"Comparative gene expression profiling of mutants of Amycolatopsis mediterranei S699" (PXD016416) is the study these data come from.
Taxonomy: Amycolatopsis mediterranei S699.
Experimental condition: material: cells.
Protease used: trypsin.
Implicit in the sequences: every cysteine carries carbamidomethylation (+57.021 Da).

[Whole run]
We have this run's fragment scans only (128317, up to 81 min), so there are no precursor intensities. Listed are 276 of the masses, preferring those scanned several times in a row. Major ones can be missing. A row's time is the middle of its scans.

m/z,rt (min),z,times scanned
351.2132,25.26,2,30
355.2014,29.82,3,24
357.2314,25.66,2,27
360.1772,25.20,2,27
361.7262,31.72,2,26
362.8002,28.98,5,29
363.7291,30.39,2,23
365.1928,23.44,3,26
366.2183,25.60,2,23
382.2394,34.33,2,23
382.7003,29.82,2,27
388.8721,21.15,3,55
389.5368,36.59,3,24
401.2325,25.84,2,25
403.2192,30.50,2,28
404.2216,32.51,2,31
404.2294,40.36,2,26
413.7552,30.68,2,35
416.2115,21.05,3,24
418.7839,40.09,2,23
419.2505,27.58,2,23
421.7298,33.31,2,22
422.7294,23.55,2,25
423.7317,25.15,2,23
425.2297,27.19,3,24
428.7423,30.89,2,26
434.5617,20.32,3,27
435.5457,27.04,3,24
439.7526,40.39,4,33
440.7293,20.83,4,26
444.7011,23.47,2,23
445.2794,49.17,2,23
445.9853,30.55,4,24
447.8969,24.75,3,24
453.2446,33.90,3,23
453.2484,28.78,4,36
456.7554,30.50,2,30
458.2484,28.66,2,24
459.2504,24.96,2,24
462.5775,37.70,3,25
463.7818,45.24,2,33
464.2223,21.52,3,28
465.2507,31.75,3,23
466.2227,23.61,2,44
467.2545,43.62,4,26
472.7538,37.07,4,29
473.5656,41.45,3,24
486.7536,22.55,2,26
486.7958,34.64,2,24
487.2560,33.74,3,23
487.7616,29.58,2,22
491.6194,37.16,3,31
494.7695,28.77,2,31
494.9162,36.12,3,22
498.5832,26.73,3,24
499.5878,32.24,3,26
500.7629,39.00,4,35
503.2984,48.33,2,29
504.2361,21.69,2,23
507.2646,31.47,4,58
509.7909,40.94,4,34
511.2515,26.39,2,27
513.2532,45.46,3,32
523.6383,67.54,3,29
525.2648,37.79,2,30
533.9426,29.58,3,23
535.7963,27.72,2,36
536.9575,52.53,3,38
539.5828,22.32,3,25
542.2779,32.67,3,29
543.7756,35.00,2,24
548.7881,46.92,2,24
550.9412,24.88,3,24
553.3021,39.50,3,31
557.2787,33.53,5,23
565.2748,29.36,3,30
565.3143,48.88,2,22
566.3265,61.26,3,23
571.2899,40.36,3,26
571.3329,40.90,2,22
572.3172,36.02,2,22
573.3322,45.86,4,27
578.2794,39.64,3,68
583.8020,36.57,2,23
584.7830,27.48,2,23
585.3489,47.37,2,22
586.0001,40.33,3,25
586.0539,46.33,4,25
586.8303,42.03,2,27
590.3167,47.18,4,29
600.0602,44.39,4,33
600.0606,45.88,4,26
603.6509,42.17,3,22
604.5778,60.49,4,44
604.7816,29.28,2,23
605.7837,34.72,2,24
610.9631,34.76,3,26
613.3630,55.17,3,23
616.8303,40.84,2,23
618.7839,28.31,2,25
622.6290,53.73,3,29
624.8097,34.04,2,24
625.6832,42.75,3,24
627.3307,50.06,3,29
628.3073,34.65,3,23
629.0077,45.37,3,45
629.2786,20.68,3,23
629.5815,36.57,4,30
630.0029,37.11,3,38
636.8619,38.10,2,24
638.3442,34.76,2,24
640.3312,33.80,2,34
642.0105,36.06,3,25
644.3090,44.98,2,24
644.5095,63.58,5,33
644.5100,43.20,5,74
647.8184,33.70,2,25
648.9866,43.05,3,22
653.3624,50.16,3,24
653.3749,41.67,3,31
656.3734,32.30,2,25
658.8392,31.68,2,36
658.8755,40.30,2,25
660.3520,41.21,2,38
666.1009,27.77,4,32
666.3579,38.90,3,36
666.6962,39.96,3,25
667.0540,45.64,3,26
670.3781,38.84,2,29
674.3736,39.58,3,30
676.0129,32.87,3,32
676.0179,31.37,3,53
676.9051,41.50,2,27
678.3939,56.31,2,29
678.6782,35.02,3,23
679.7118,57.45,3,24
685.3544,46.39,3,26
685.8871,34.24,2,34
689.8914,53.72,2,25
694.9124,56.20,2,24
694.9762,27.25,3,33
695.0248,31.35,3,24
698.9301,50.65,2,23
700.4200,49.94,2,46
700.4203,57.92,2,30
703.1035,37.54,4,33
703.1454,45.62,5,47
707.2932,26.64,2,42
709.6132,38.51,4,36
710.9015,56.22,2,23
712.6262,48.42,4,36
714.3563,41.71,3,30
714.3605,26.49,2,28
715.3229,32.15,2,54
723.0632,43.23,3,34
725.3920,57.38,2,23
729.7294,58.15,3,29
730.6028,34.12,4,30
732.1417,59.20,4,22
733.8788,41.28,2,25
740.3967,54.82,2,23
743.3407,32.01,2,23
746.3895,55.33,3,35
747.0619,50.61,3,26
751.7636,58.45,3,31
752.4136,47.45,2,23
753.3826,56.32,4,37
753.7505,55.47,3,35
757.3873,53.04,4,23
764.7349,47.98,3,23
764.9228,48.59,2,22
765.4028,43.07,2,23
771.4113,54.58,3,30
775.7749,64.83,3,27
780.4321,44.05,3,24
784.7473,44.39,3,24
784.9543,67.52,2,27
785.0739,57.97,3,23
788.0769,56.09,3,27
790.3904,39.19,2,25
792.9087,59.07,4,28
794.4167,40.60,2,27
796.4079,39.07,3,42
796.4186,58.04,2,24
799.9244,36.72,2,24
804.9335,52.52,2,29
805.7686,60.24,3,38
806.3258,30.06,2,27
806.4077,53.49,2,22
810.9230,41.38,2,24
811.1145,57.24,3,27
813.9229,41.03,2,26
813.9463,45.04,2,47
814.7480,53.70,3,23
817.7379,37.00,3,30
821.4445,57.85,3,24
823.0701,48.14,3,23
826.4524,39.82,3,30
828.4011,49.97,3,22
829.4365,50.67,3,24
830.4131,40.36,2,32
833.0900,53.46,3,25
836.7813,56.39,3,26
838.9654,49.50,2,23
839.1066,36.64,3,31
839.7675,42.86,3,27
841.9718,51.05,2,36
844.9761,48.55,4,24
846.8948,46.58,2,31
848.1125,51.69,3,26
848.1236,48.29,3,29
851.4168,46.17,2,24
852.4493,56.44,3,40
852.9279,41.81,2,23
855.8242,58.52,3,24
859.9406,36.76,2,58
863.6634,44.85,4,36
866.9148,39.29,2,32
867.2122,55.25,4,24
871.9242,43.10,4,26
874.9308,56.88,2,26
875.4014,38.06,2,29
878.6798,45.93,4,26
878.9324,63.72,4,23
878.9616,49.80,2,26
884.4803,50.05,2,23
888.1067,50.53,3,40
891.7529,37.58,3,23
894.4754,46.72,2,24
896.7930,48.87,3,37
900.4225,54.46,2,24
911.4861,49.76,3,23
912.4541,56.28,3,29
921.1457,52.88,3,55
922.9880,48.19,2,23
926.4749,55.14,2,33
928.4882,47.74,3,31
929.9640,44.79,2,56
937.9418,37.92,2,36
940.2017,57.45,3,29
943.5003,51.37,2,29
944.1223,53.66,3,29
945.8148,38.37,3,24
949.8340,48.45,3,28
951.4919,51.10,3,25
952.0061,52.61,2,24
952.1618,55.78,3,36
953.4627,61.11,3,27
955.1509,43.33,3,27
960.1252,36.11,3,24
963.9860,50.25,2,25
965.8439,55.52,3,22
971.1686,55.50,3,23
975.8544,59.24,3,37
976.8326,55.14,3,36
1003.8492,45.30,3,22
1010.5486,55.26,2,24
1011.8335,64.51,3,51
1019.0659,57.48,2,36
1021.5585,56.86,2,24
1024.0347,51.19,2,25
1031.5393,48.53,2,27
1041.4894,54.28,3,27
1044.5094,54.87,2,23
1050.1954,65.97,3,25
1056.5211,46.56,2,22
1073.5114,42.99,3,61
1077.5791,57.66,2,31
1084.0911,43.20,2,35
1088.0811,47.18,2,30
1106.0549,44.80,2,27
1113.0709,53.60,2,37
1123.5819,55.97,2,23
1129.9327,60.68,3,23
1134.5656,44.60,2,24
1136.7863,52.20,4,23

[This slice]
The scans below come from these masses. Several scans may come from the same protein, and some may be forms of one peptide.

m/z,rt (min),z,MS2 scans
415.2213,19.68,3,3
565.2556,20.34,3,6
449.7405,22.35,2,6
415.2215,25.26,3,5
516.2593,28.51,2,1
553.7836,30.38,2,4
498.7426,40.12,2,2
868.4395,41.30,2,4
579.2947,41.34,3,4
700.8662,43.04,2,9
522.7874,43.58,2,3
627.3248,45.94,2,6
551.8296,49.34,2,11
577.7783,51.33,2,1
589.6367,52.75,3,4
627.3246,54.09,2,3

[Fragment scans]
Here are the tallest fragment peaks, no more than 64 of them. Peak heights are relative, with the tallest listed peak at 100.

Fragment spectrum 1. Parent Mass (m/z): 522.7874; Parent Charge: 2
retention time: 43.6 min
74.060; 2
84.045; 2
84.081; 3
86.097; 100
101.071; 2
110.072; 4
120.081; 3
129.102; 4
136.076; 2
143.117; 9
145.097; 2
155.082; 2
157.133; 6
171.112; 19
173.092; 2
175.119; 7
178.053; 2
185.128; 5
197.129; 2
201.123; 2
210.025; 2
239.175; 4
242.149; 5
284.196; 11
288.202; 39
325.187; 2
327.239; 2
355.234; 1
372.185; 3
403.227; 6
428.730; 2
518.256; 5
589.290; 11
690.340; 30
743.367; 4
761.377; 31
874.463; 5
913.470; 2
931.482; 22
Ion assignments:
175.12	y1 +R
288.20	y2 +I
403.23	y3 +D
518.26	y4 +D
589.29	y5 +A
690.34	y6 +T
761.38	y7 +A
874.46	y8 +L
931.48	y9 +G
171.11	b2 +IG
284.20	b3 +L
355.23	b4 +A
743.37	y7-H2O
372.19	y7-H2O++
428.73	y8-H2O++
913.47	y9-H2O
143.12	a2
327.24	a4
145.10	internal-AT-CO
155.08	internal-AT-H2O
157.13	internal-LA-CO
173.09	internal-AT
185.13	internal-LA
242.15	internal-GLA
74.06	immonium T
86.10	immonium L/I
Call: IGLATADDIR, secure
From: DNA-directed RNA polymerase subunit beta' (rpoC, A0A9R0U633)

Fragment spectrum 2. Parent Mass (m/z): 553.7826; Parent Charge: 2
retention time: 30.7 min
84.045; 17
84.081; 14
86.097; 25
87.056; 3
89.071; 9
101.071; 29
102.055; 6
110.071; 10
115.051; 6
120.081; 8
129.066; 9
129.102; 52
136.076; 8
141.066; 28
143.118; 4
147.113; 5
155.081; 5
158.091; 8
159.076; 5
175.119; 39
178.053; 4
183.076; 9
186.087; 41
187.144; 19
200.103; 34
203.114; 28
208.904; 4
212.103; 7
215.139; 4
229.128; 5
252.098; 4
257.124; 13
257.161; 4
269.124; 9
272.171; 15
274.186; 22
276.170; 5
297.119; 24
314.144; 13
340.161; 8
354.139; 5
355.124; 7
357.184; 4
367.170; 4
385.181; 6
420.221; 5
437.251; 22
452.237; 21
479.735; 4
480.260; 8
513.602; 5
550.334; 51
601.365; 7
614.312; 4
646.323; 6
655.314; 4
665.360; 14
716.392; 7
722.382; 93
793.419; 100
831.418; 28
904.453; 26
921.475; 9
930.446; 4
Ion assignments:
175.12	y1 +R
274.19	y2 +V
437.25	y3 +Y
550.33	y4 +L
665.36	y5 +D
722.38	y6 +G
793.42	y7 +A
921.48	y8 +Q
115.05	b2 +GG
186.09	b3 +A
314.14	b4 +Q
385.18	b5 +A
257.16	y2-NH3
420.22	y3-NH3
904.45	y8-NH3
452.24	y8-H2O++
297.12	b4-NH3
367.17	b5-H2O
87.06	a2
158.09	a3
129.07	internal-GA
200.10	internal-AQ
257.12	internal-GAQ
84.05	immonium Q-NH3
86.10	immonium L/I
101.07	immonium Q
136.08	immonium Y
Call: GGAQAGDLYVR, secure
From: Chaperone protein DnaJ (dnaJ, A0A9R0UGG9)

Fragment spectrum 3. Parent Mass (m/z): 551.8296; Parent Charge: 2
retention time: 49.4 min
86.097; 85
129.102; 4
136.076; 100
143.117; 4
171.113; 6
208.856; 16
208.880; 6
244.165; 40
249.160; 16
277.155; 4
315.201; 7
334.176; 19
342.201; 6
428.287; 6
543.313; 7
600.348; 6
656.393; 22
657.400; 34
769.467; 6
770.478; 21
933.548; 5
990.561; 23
Ion assignments:
244.17	y2 +PK
315.20	y3 +A
428.29	y4 +L
543.31	y5 +D
656.39	y6 +L
769.47	y7 +L
171.11	b2 +LG
334.18	b3 +Y
129.10	y1-H2O
143.12	a2
249.16	internal-YL-CO
277.16	internal-YL
342.20	internal-LLD
86.10	immonium L/I
136.08	immonium Y
Call: LGYLLDLAPK, secure
From: DNA-directed RNA polymerase subunit beta' (rpoC, A0A9R0U633)

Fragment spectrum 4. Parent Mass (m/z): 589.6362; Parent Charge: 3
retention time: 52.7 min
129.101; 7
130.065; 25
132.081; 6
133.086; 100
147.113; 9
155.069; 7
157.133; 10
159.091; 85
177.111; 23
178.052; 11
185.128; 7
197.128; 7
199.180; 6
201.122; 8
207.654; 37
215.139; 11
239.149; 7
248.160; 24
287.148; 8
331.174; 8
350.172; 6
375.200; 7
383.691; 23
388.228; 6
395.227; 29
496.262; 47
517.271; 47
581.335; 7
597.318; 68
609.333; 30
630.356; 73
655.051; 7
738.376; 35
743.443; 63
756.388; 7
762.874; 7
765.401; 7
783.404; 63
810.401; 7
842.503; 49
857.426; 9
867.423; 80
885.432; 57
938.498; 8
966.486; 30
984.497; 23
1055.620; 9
Ion assignments:
147.11	y1 +K
248.16	y2 +T
395.23	y3 +F
597.32	y5 +TT
783.40	y6 +W
762.87	y12++
756.39	b6
885.43	b7 +E
984.50	b8 +V
129.10	y1-H2O
765.40	y6-H2O
383.69	y6-NH3++
609.33	b5-H2O
738.38	b6-H2O
867.42	b7-H2O
966.49	b8-H2O
215.14	a2
350.17	internal-TTF
159.09	immonium W
Call: ELDRLEEVWTTFTK, secure
From: DNA-directed RNA polymerase subunit beta' (rpoC, A0A9R0U633)

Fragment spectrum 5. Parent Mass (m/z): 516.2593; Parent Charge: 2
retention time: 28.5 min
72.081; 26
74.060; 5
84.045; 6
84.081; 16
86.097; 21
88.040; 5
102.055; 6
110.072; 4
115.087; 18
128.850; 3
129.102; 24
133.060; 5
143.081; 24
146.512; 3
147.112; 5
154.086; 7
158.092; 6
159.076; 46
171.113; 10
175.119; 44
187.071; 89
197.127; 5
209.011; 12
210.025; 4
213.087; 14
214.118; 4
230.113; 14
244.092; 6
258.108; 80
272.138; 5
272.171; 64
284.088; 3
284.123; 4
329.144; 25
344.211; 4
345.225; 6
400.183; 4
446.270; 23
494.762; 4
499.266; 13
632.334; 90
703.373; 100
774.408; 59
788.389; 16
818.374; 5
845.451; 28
Ion assignments:
175.12	y1 +R
345.23	y3 +AV
446.27	y4 +T
632.33	y6 +GE
703.37	y7 +A
774.41	y8 +A
845.45	y9 +A
187.07	b2 +DA
258.11	b3 +A
329.14	b4 +A
400.18	b5 +A
158.09	y1-NH3
88.04	a1
159.08	a2
230.11	a3
115.09	internal-AA-CO
143.08	internal-AA
171.11	internal-AV
214.12	internal-AAA
72.08	immonium V
74.06	immonium T
84.05	immonium E-H2O
102.06	immonium E
Call: DAAAAGETAVR, secure
From: Carboxymuconolactone decarboxylase-like domain-containing protein (RAM_41500, A0A9R0P5L6)

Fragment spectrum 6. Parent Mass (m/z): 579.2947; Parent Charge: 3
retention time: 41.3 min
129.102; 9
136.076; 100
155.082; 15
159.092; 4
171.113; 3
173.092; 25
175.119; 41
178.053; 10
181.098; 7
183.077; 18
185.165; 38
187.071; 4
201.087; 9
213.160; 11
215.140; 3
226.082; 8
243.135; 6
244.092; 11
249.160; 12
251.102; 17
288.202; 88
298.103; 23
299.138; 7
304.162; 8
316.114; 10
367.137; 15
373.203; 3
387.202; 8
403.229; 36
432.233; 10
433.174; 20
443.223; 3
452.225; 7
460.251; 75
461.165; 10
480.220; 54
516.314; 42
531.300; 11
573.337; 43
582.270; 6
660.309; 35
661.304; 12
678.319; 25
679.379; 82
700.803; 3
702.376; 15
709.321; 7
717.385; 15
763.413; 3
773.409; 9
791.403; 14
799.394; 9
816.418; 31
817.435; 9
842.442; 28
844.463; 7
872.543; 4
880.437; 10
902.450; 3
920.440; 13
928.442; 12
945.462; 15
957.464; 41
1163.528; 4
Ion assignments:
175.12	y1 +R
304.16	y2 +E
403.23	y3 +V
460.25	y4 +G
573.34	y5 +I
702.38	y6 +E
816.42	y7 +N
945.46	y8 +E
367.14	b3 +HND
480.22	b4 +L
678.32	b6 +PT
791.40	b7 +L
920.44	b8 +E
1163.53	b10 +NE
582.27	b10++
443.22	y4-NH3
799.39	y7-NH3
928.44	y8-NH3
660.31	b6-H2O
387.20	b7-H2O++
452.23	a4
763.41	a7
Call: HNDLPTLENEIGVER, secure
From: DNA-directed RNA polymerase subunit beta' (rpoC, A0A9R0U633)

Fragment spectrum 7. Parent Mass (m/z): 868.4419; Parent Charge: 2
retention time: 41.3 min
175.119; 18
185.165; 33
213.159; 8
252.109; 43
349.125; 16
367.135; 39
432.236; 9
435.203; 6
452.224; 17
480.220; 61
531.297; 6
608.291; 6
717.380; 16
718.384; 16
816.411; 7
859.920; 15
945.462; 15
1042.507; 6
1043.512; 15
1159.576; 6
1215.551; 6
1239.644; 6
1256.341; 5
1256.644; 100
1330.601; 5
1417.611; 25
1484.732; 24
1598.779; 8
Same neutral mass as scan 6, in a different charge state and at about the same time. Shared peaks include scan 6's b3, b4, y1, y7 and y8.
Ion assignments:
175.12	y1 +R
816.41	y7
945.46	y8 +E
1159.58	y10 +TL
1256.64	y11 +P
1484.73	y13 +DL
1598.78	y14 +N
252.11	b2 +HN
367.14	b3 +D
480.22	b4 +L
349.13	b3-H2O
452.22	a4
859.92	p-NH3++
Call: HNDLPTLENEIGVER, probable
From: DNA-directed RNA polymerase subunit beta' (rpoC, A0A9R0U633)

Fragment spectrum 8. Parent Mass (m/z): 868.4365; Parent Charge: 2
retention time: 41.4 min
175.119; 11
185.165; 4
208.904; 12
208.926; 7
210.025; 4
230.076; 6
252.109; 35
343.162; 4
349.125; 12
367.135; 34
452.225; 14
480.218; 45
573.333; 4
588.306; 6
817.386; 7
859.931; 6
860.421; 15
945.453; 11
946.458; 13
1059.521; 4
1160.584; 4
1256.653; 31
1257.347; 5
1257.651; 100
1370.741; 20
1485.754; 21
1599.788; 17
The same neutral mass as scan 6, at another charge and at about the same time. Shared peaks include scan 6's b3, b4, y1, y5 and y8.
Ion assignments:
175.12	y1 +R
573.33	y5
945.45	y8 +ENE
1256.65	y11 +PTL
252.11	b2 +HN
367.14	b3 +D
480.22	b4 +L
349.13	b3-H2O
452.23	a4
859.93	p-NH3++
230.08	internal-ND
343.16	internal-NDL
946.46	y8 13C
Call: HNDLPTLENEIGVER, probable
From: DNA-directed RNA polymerase subunit beta' (rpoC, A0A9R0U633)

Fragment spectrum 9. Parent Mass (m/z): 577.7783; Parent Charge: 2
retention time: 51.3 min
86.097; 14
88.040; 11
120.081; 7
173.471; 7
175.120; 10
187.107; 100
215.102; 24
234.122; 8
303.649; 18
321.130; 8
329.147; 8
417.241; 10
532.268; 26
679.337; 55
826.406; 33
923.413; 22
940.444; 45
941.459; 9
Ion assignments:
175.12	y1 +R
417.24	y3 +EL
532.27	y4 +D
679.34	y5 +F
826.41	y6 +F
940.44	y7 +N
215.10	b2 +DV
329.15	b3 +N
923.41	y7-NH3
88.04	a1
187.11	a2
86.10	immonium L/I
120.08	immonium F
Call: DVNFFDELR, secure
From: DNA-directed RNA polymerase subunit beta' (rpoC, A0A9R0U633)

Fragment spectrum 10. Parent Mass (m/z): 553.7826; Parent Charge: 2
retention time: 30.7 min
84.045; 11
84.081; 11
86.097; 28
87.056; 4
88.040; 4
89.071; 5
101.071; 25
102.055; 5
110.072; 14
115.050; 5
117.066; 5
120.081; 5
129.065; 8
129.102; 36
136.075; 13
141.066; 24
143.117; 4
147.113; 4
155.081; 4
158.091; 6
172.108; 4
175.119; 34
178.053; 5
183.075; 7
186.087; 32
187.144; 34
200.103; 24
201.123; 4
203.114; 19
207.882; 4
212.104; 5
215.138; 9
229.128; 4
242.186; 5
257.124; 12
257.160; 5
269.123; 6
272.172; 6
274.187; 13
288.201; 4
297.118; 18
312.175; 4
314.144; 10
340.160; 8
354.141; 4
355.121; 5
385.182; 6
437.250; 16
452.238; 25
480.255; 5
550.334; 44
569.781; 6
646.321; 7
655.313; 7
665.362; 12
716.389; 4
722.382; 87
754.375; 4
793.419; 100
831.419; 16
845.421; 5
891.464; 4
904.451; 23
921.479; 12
The same precursor as scan 2 and at about the same time. The peaks in common include that scan's y1, y2, y3, y4, y5, y6, y7 and y8.
Ion assignments:
175.12	y1 +R
274.19	y2 +V
437.25	y3 +Y
550.33	y4 +L
665.36	y5 +D
722.38	y6 +G
793.42	y7 +A
921.48	y8 +Q
115.05	b2 +GG
186.09	b3 +A
314.14	b4 +Q
385.18	b5 +A
257.16	y2-NH3
904.45	y8-NH3
452.24	y8-H2O++
297.12	b4-NH3
87.06	a2
158.09	a3
129.07	internal-GA
172.11	internal-AQ-CO
200.10	internal-AQ
257.12	internal-GAQ
84.05	immonium Q-NH3
86.10	immonium L/I
88.04	immonium D
101.07	immonium Q
136.08	immonium Y
Call: GGAQAGDLYVR, secure
From: Chaperone protein DnaJ (dnaJ, A0A9R0UGG9)

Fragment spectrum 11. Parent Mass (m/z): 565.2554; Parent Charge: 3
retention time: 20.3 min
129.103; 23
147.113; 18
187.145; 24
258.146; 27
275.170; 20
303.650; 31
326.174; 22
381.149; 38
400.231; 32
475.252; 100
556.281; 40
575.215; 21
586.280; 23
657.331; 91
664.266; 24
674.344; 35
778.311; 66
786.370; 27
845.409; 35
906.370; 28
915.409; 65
Ion assignments:
147.11	y1 +K
275.17	y2 +Q
475.25	y4 +AE
674.34	y6 +AQ
845.41	y8 +GN
381.15	b3 +ENH
664.27	b6 +PDA
778.31	b7 +N
906.37	b9 +AG
129.10	y1-H2O
258.15	y2-NH3
586.28	y5-NH3
575.22	b5-H2O
Call: ENHPDANAGNAQAEQK, secure
From: Chaperone protein DnaJ (dnaJ, A0A9R0UGG9)

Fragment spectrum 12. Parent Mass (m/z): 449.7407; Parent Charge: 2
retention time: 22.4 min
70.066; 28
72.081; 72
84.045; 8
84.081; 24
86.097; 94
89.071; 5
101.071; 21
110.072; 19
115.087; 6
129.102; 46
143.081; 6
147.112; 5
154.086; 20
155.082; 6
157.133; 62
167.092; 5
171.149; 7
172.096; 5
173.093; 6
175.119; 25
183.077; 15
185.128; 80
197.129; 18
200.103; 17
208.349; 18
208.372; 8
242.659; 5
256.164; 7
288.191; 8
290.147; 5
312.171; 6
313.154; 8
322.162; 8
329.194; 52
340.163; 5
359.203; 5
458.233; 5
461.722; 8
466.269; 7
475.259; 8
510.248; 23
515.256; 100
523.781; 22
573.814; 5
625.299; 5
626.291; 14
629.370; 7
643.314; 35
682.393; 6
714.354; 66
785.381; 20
Ion assignments:
175.12	y1 +R
329.19	y3 +PG
458.23	y4 +E
515.26	y5 +G
643.31	y6 +Q
322.16	y6++
714.35	y7 +A
785.38	y8 +A
185.13	b2 +LA
256.16	b3 +A
312.17	y3-NH3
625.30	y6-H2O
626.29	y6-NH3
313.15	y6-H2O++
157.13	a2
115.09	internal-AA-CO
143.08	internal-AA
155.08	internal-PG
200.10	internal-AQ
70.07	immonium P
84.05	immonium E-H2O
86.10	immonium L/I
101.07	immonium Q
Call: LAAQGEPGR, secure
From: Chaperone protein DnaJ (dnaJ, A0A9R0UGG9)

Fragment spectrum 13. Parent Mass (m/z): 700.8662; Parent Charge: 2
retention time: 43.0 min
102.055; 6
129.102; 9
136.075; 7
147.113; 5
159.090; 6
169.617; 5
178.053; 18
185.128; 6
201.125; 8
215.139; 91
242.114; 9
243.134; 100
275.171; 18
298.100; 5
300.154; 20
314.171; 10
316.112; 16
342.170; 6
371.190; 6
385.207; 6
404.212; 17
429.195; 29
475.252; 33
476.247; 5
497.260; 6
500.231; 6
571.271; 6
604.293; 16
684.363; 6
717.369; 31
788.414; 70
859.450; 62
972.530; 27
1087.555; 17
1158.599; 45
Ion assignments:
147.11	y1 +K
275.17	y3 +GA
404.21	y4 +E
475.25	y5 +A
604.29	y6 +E
788.41	y8 +AL
859.45	y9 +A
972.53	y10 +L
1087.56	y11 +D
1158.60	y12 +A
243.13	b2 +LE
314.17	b3 +A
429.20	b4 +D
129.10	y1-H2O
201.13	y2-NH3
215.14	a2
185.13	internal-LA
300.15	internal-ADL
316.11	internal-EAD
371.19	internal-ADLA
385.21	internal-AALE
102.06	immonium E
Call: LEADLAALEAEGAK, secure
From: DNA-directed RNA polymerase subunit beta' (rpoC, A0A9R0U633)

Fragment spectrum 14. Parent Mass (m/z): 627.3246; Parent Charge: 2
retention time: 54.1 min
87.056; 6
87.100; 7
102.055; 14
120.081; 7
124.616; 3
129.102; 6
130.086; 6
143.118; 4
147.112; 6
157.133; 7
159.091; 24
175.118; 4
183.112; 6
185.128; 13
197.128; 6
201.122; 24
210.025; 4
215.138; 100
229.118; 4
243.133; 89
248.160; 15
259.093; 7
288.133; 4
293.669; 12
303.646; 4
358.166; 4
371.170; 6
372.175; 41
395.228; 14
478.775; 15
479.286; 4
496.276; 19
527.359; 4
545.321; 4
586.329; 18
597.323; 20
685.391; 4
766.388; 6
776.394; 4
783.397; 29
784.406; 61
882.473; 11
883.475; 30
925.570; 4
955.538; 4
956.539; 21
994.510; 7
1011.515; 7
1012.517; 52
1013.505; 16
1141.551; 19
Against scan 4, the neutral mass is about 513.25 Da lighter. Shared peaks include scan 4's y1, y2, y3, y5 and y6. Moved by the same mass: that scan's b6 to 243.13 (b2 here), b7 to 372.18 (b3 here).
Ion assignments:
147.11	y1 +K
248.16	y2 +T
395.23	y3 +F
496.28	y4 +T
597.32	y5 +T
783.40	y6 +W
882.47	y7 +V
1011.52	y8 +E
243.13	b2 +LE
372.18	b3 +E
129.10	y1-H2O
130.09	y1-NH3
215.14	a2
201.12	internal-EV-CO
229.12	internal-EV
259.09	internal-EE
288.13	internal-WT
102.06	immonium E
120.08	immonium F
159.09	immonium W
Call: LEEVWTTFTK, secure
From: DNA-directed RNA polymerase subunit beta' (rpoC, A0A9R0U633)

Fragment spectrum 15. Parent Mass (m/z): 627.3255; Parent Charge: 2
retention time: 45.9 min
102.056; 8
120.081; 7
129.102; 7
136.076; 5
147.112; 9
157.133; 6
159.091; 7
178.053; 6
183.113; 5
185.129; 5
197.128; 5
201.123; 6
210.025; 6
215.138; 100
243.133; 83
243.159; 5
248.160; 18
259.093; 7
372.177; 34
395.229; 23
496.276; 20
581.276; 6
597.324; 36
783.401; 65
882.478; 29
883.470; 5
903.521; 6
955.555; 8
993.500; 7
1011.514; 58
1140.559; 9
Same precursor as scan 14, but 8 min earlier. Shared peaks include scan 14's y1, y2, y3, y4, y5, y6, y7 and y8.
Ion assignments:
147.11	y1 +K
248.16	y2 +T
395.23	y3 +F
496.28	y4 +T
597.32	y5 +T
783.40	y6 +W
882.48	y7 +V
1011.51	y8 +E
1140.56	y9 +E
243.13	b2 +LE
372.18	b3 +E
129.10	y1-H2O
993.50	y8-H2O
215.14	a2
259.09	internal-EE
102.06	immonium E
120.08	immonium F
159.09	immonium W
Call: LEEVWTTFTK, secure
From: DNA-directed RNA polymerase subunit beta' (rpoC, A0A9R0U633)

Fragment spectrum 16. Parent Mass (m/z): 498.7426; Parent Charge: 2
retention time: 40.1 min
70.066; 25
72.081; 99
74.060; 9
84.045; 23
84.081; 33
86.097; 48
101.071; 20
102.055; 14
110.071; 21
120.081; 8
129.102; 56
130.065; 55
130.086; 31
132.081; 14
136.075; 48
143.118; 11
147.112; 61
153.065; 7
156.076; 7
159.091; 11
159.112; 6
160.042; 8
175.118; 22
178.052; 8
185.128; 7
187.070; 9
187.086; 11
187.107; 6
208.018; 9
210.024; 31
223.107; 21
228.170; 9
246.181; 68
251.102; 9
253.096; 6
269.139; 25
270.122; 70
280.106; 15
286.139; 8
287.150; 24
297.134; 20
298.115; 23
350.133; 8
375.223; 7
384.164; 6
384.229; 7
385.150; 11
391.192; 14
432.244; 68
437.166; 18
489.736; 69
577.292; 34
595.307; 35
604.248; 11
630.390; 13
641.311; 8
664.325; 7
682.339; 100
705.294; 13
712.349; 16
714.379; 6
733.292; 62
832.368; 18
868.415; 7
Ion assignments:
147.11	y1 +K
246.18	y2 +V
375.22	y3 +E
432.24	y4 +G
595.31	y5 +Y
682.34	y6 +S
868.42	y7 +W
129.10	y1-H2O
130.09	y1-NH3
228.17	y2-H2O
577.29	y5-H2O
664.33	y6-H2O
297.13	b2-H2O
298.12	b2-NH3
384.16	b3-H2O
385.15	b3-NH3
604.25	b5-H2O
733.29	b6-H2O
832.37	b7-H2O
101.07	a1
287.15	a2
489.74	p-H2O++
187.07	internal-GE
223.11	internal-SY-CO
251.10	internal-SY
286.14	internal-GEV
350.13	internal-YGE
437.17	internal-SYGE
72.08	immonium V
84.05	immonium E-H2O
84.08	immonium K-NH3
102.06	immonium E
136.08	immonium Y
159.09	immonium W
Call: QWSYGEVK, secure
From: DNA-directed RNA polymerase subunit beta' (rpoC, A0A9R0U633)

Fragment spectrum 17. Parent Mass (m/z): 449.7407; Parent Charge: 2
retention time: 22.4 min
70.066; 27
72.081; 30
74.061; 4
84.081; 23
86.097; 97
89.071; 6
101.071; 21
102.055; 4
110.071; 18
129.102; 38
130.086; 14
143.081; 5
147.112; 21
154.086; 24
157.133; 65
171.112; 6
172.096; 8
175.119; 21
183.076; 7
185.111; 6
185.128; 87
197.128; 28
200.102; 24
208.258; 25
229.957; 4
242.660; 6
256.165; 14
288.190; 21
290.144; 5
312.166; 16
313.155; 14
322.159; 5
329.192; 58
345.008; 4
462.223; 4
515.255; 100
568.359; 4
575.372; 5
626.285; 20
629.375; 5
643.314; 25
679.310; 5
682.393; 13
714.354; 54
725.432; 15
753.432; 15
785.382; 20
The same precursor as scan 12 and at about the same time. Recurring here: that scan's b3, y1, y3, y5, y6, y6++, y7 and y8.
Ion assignments:
175.12	y1 +R
329.19	y3 +PG
515.26	y5 +GE
643.31	y6 +Q
322.16	y6++
714.35	y7 +A
785.38	y8 +A
185.13	b2 +LA
256.17	b3 +A
312.17	y3-NH3
626.29	y6-NH3
313.16	y6-H2O++
157.13	a2
143.08	internal-AA
200.10	internal-AQ
70.07	immonium P
86.10	immonium L/I
101.07	immonium Q
102.06	immonium E
Call: LAAQGEPGR, secure
From: Chaperone protein DnaJ (dnaJ, A0A9R0UGG9)

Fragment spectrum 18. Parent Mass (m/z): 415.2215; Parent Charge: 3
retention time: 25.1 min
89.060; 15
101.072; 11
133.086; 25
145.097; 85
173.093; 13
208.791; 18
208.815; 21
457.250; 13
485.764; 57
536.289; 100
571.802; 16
Ion assignments:
457.25	y8++
485.76	y9++ +G
536.29	y10++ +T
571.80	y11++ +A
173.09	b2 +TA
145.10	a2
101.07	immonium Q
Call: TATGATANRPQR, probable
From: Chaperone protein DnaJ (dnaJ, A0A9R0UGG9)

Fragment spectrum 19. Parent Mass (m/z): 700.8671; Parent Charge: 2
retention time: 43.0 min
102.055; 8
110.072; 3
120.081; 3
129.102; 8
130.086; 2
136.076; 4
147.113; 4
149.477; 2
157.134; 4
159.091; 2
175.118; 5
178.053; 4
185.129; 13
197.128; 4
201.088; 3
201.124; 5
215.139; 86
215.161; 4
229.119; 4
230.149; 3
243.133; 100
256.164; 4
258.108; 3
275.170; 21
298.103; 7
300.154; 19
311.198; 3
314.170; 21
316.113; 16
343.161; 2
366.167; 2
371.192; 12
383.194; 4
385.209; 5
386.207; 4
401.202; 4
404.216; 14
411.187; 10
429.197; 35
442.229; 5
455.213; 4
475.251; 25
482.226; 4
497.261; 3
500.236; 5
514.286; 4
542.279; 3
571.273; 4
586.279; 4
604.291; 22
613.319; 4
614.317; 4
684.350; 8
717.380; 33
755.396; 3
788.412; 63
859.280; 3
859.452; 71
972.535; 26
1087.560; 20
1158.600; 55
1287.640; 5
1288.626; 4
Same precursor as scan 13 and at about the same time. The peaks in common include that scan's y4, y5, y6, y8, y9, y10, y11 and y12.
Ion assignments:
147.11	y1 +K
275.17	y3 +GA
404.22	y4 +E
475.25	y5 +A
604.29	y6 +E
717.38	y7 +L
788.41	y8 +A
859.45	y9 +A
972.54	y10 +L
1087.56	y11 +D
1158.60	y12 +A
1287.64	y13 +E
243.13	b2 +LE
314.17	b3 +A
429.20	b4 +D
542.28	b5 +L
613.32	b6 +A
684.35	b7 +A
129.10	y1-H2O
130.09	y1-NH3
201.12	y2-NH3
386.21	y4-H2O
586.28	y6-H2O
411.19	b4-H2O
215.14	a2
401.20	a4
514.29	a5
157.13	internal-LA-CO
185.13	internal-LA
201.09	internal-EA
229.12	internal-DL
256.16	internal-LAA
258.11	internal-AEG
298.10	internal-EAD-H2O
300.15	internal-ADL
316.11	internal-EAD
371.19	internal-ADLA
385.21	internal-AALE
102.06	immonium E
Call: LEADLAALEAEGAK, secure
From: DNA-directed RNA polymerase subunit beta' (rpoC, A0A9R0U633)

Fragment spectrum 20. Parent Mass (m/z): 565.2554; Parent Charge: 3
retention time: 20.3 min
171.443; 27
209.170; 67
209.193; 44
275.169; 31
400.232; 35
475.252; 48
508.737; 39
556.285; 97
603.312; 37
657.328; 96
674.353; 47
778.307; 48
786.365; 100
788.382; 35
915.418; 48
Same precursor as scan 11 and at about the same time. The peaks in common include that scan's b7, y2, y4 and y6.
Ion assignments:
275.17	y2 +QK
475.25	y4 +AE
603.31	y5 +Q
674.35	y6 +A
788.38	y7 +N
778.31	b7
657.33	y6-NH3
Call: ENHPDANAGNAQAEQK, probable
From: Chaperone protein DnaJ (dnaJ, A0A9R0UGG9)

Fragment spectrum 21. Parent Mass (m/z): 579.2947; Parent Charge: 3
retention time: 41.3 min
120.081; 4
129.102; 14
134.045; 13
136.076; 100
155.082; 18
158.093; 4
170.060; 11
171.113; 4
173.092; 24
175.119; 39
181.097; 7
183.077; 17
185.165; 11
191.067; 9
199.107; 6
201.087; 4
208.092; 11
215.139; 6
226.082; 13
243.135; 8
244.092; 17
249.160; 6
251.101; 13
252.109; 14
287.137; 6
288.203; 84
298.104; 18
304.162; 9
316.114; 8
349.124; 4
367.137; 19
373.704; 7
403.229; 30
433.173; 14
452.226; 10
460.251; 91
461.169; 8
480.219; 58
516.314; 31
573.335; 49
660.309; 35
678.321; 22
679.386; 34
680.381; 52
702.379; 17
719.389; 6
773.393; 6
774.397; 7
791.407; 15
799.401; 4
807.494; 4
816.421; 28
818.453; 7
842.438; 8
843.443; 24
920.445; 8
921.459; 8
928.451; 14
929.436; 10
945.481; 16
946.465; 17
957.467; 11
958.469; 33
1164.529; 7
The same precursor as scan 6 and at about the same time. The peaks in common include that scan's b8, y1, y2, y3, y4, y5, y6 and y7.
Ion assignments:
175.12	y1 +R
304.16	y2 +E
403.23	y3 +V
460.25	y4 +G
573.34	y5 +I
702.38	y6 +E
816.42	y7 +N
252.11	b2 +HN
367.14	b3 +D
480.22	b4 +L
678.32	b6 +PT
791.41	b7 +L
920.45	b8 +E
158.09	y1-NH3
287.14	y2-NH3
799.40	y7-NH3
349.12	b3-H2O
660.31	b6-H2O
773.39	b7-H2O
452.23	a4
171.11	internal-IG
181.10	internal-PT-H2O
199.11	internal-PT
215.14	internal-TL
226.08	internal-EN-H2O
243.14	internal-LE
244.09	internal-EN
Call: HNDLPTLENEIGVER, secure
From: DNA-directed RNA polymerase subunit beta' (rpoC, A0A9R0U633)

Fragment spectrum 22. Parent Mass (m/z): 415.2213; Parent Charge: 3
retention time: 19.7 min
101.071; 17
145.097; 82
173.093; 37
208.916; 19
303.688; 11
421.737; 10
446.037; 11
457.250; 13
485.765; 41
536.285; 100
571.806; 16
Same precursor as scan 18, but 5 min earlier. The peaks in common include scan 18's b2, y8++, y9++, y10++ and y11++.
Ion assignments:
421.74	y7++
457.25	y8++ +A
485.77	y9++ +G
536.29	y10++ +T
571.81	y11++ +A
173.09	b2 +TA
145.10	a2
101.07	immonium Q
Call: TATGATANRPQR, probable
From: Chaperone protein DnaJ (dnaJ, A0A9R0UGG9)

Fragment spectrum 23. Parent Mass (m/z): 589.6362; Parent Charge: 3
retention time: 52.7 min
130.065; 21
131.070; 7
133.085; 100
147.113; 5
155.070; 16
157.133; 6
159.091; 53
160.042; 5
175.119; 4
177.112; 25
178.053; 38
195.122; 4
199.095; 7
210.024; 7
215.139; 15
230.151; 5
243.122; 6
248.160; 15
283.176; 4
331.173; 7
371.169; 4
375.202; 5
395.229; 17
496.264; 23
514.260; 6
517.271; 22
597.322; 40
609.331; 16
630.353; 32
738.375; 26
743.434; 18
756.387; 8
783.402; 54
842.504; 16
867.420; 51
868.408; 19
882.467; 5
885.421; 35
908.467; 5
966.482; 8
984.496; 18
The same precursor as scan 4 and at about the same time. Recurring here: that scan's b6, b7, b8, y1, y2, y3, y5 and y6.
Ion assignments:
147.11	y1 +K
248.16	y2 +T
395.23	y3 +F
597.32	y5 +TT
783.40	y6 +W
882.47	y7 +V
514.26	b4
756.39	b6 +LE
885.42	b7 +E
984.50	b8 +V
230.15	y2-H2O
609.33	b5-H2O
738.38	b6-H2O
867.42	b7-H2O
868.41	b7-NH3
966.48	b8-H2O
215.14	a2
159.09	immonium W
Call: ELDRLEEVWTTFTK, secure
From: DNA-directed RNA polymerase subunit beta' (rpoC, A0A9R0U633)

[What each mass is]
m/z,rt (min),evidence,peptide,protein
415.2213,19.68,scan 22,TATGATANRPQR,dnaJ
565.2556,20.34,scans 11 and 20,ENHPDANAGNAQAEQK,dnaJ
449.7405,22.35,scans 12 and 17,LAAQGEPGR,dnaJ
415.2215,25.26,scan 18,TATGATANRPQR,dnaJ
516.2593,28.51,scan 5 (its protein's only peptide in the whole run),DAAAAGETAVR,Carboxymuconolactone decarboxylase-like domain-containing protein (A0A9R0P5L6) (rests on one peptide)
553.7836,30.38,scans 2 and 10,GGAQAGDLYVR,dnaJ
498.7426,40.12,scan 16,QWSYGEVK,rpoC
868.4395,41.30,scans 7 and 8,HNDLPTLENEIGVER,rpoC
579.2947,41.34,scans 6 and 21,HNDLPTLENEIGVER,rpoC
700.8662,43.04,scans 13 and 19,LEADLAALEAEGAK,rpoC
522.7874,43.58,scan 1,IGLATADDIR,rpoC
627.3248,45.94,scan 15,LEEVWTTFTK,rpoC
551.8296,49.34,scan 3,LGYLLDLAPK,rpoC
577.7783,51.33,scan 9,DVNFFDELR,rpoC
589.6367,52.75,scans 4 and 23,ELDRLEEVWTTFTK,rpoC
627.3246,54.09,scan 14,LEEVWTTFTK,rpoC

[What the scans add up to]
- Scans 1, 3, 4, 6, 7, 8, 9, 13, 14, 15, 16, 19, 21 and 23: 8 peptides of DNA-directed RNA polymerase subunit beta' (rpoC, A0A9R0U633). These scans cover residues 3-29, 114-123, 145-159, 177-190 and 215-228 of its 1303 residues.
- Scans 2, 10, 11, 12, 17, 18, 20 and 22: 4 peptides of Chaperone protein DnaJ (dnaJ, A0A9R0UGG9). These scans cover residues 36-51, 130-141 and 256-275 of its 391 residues.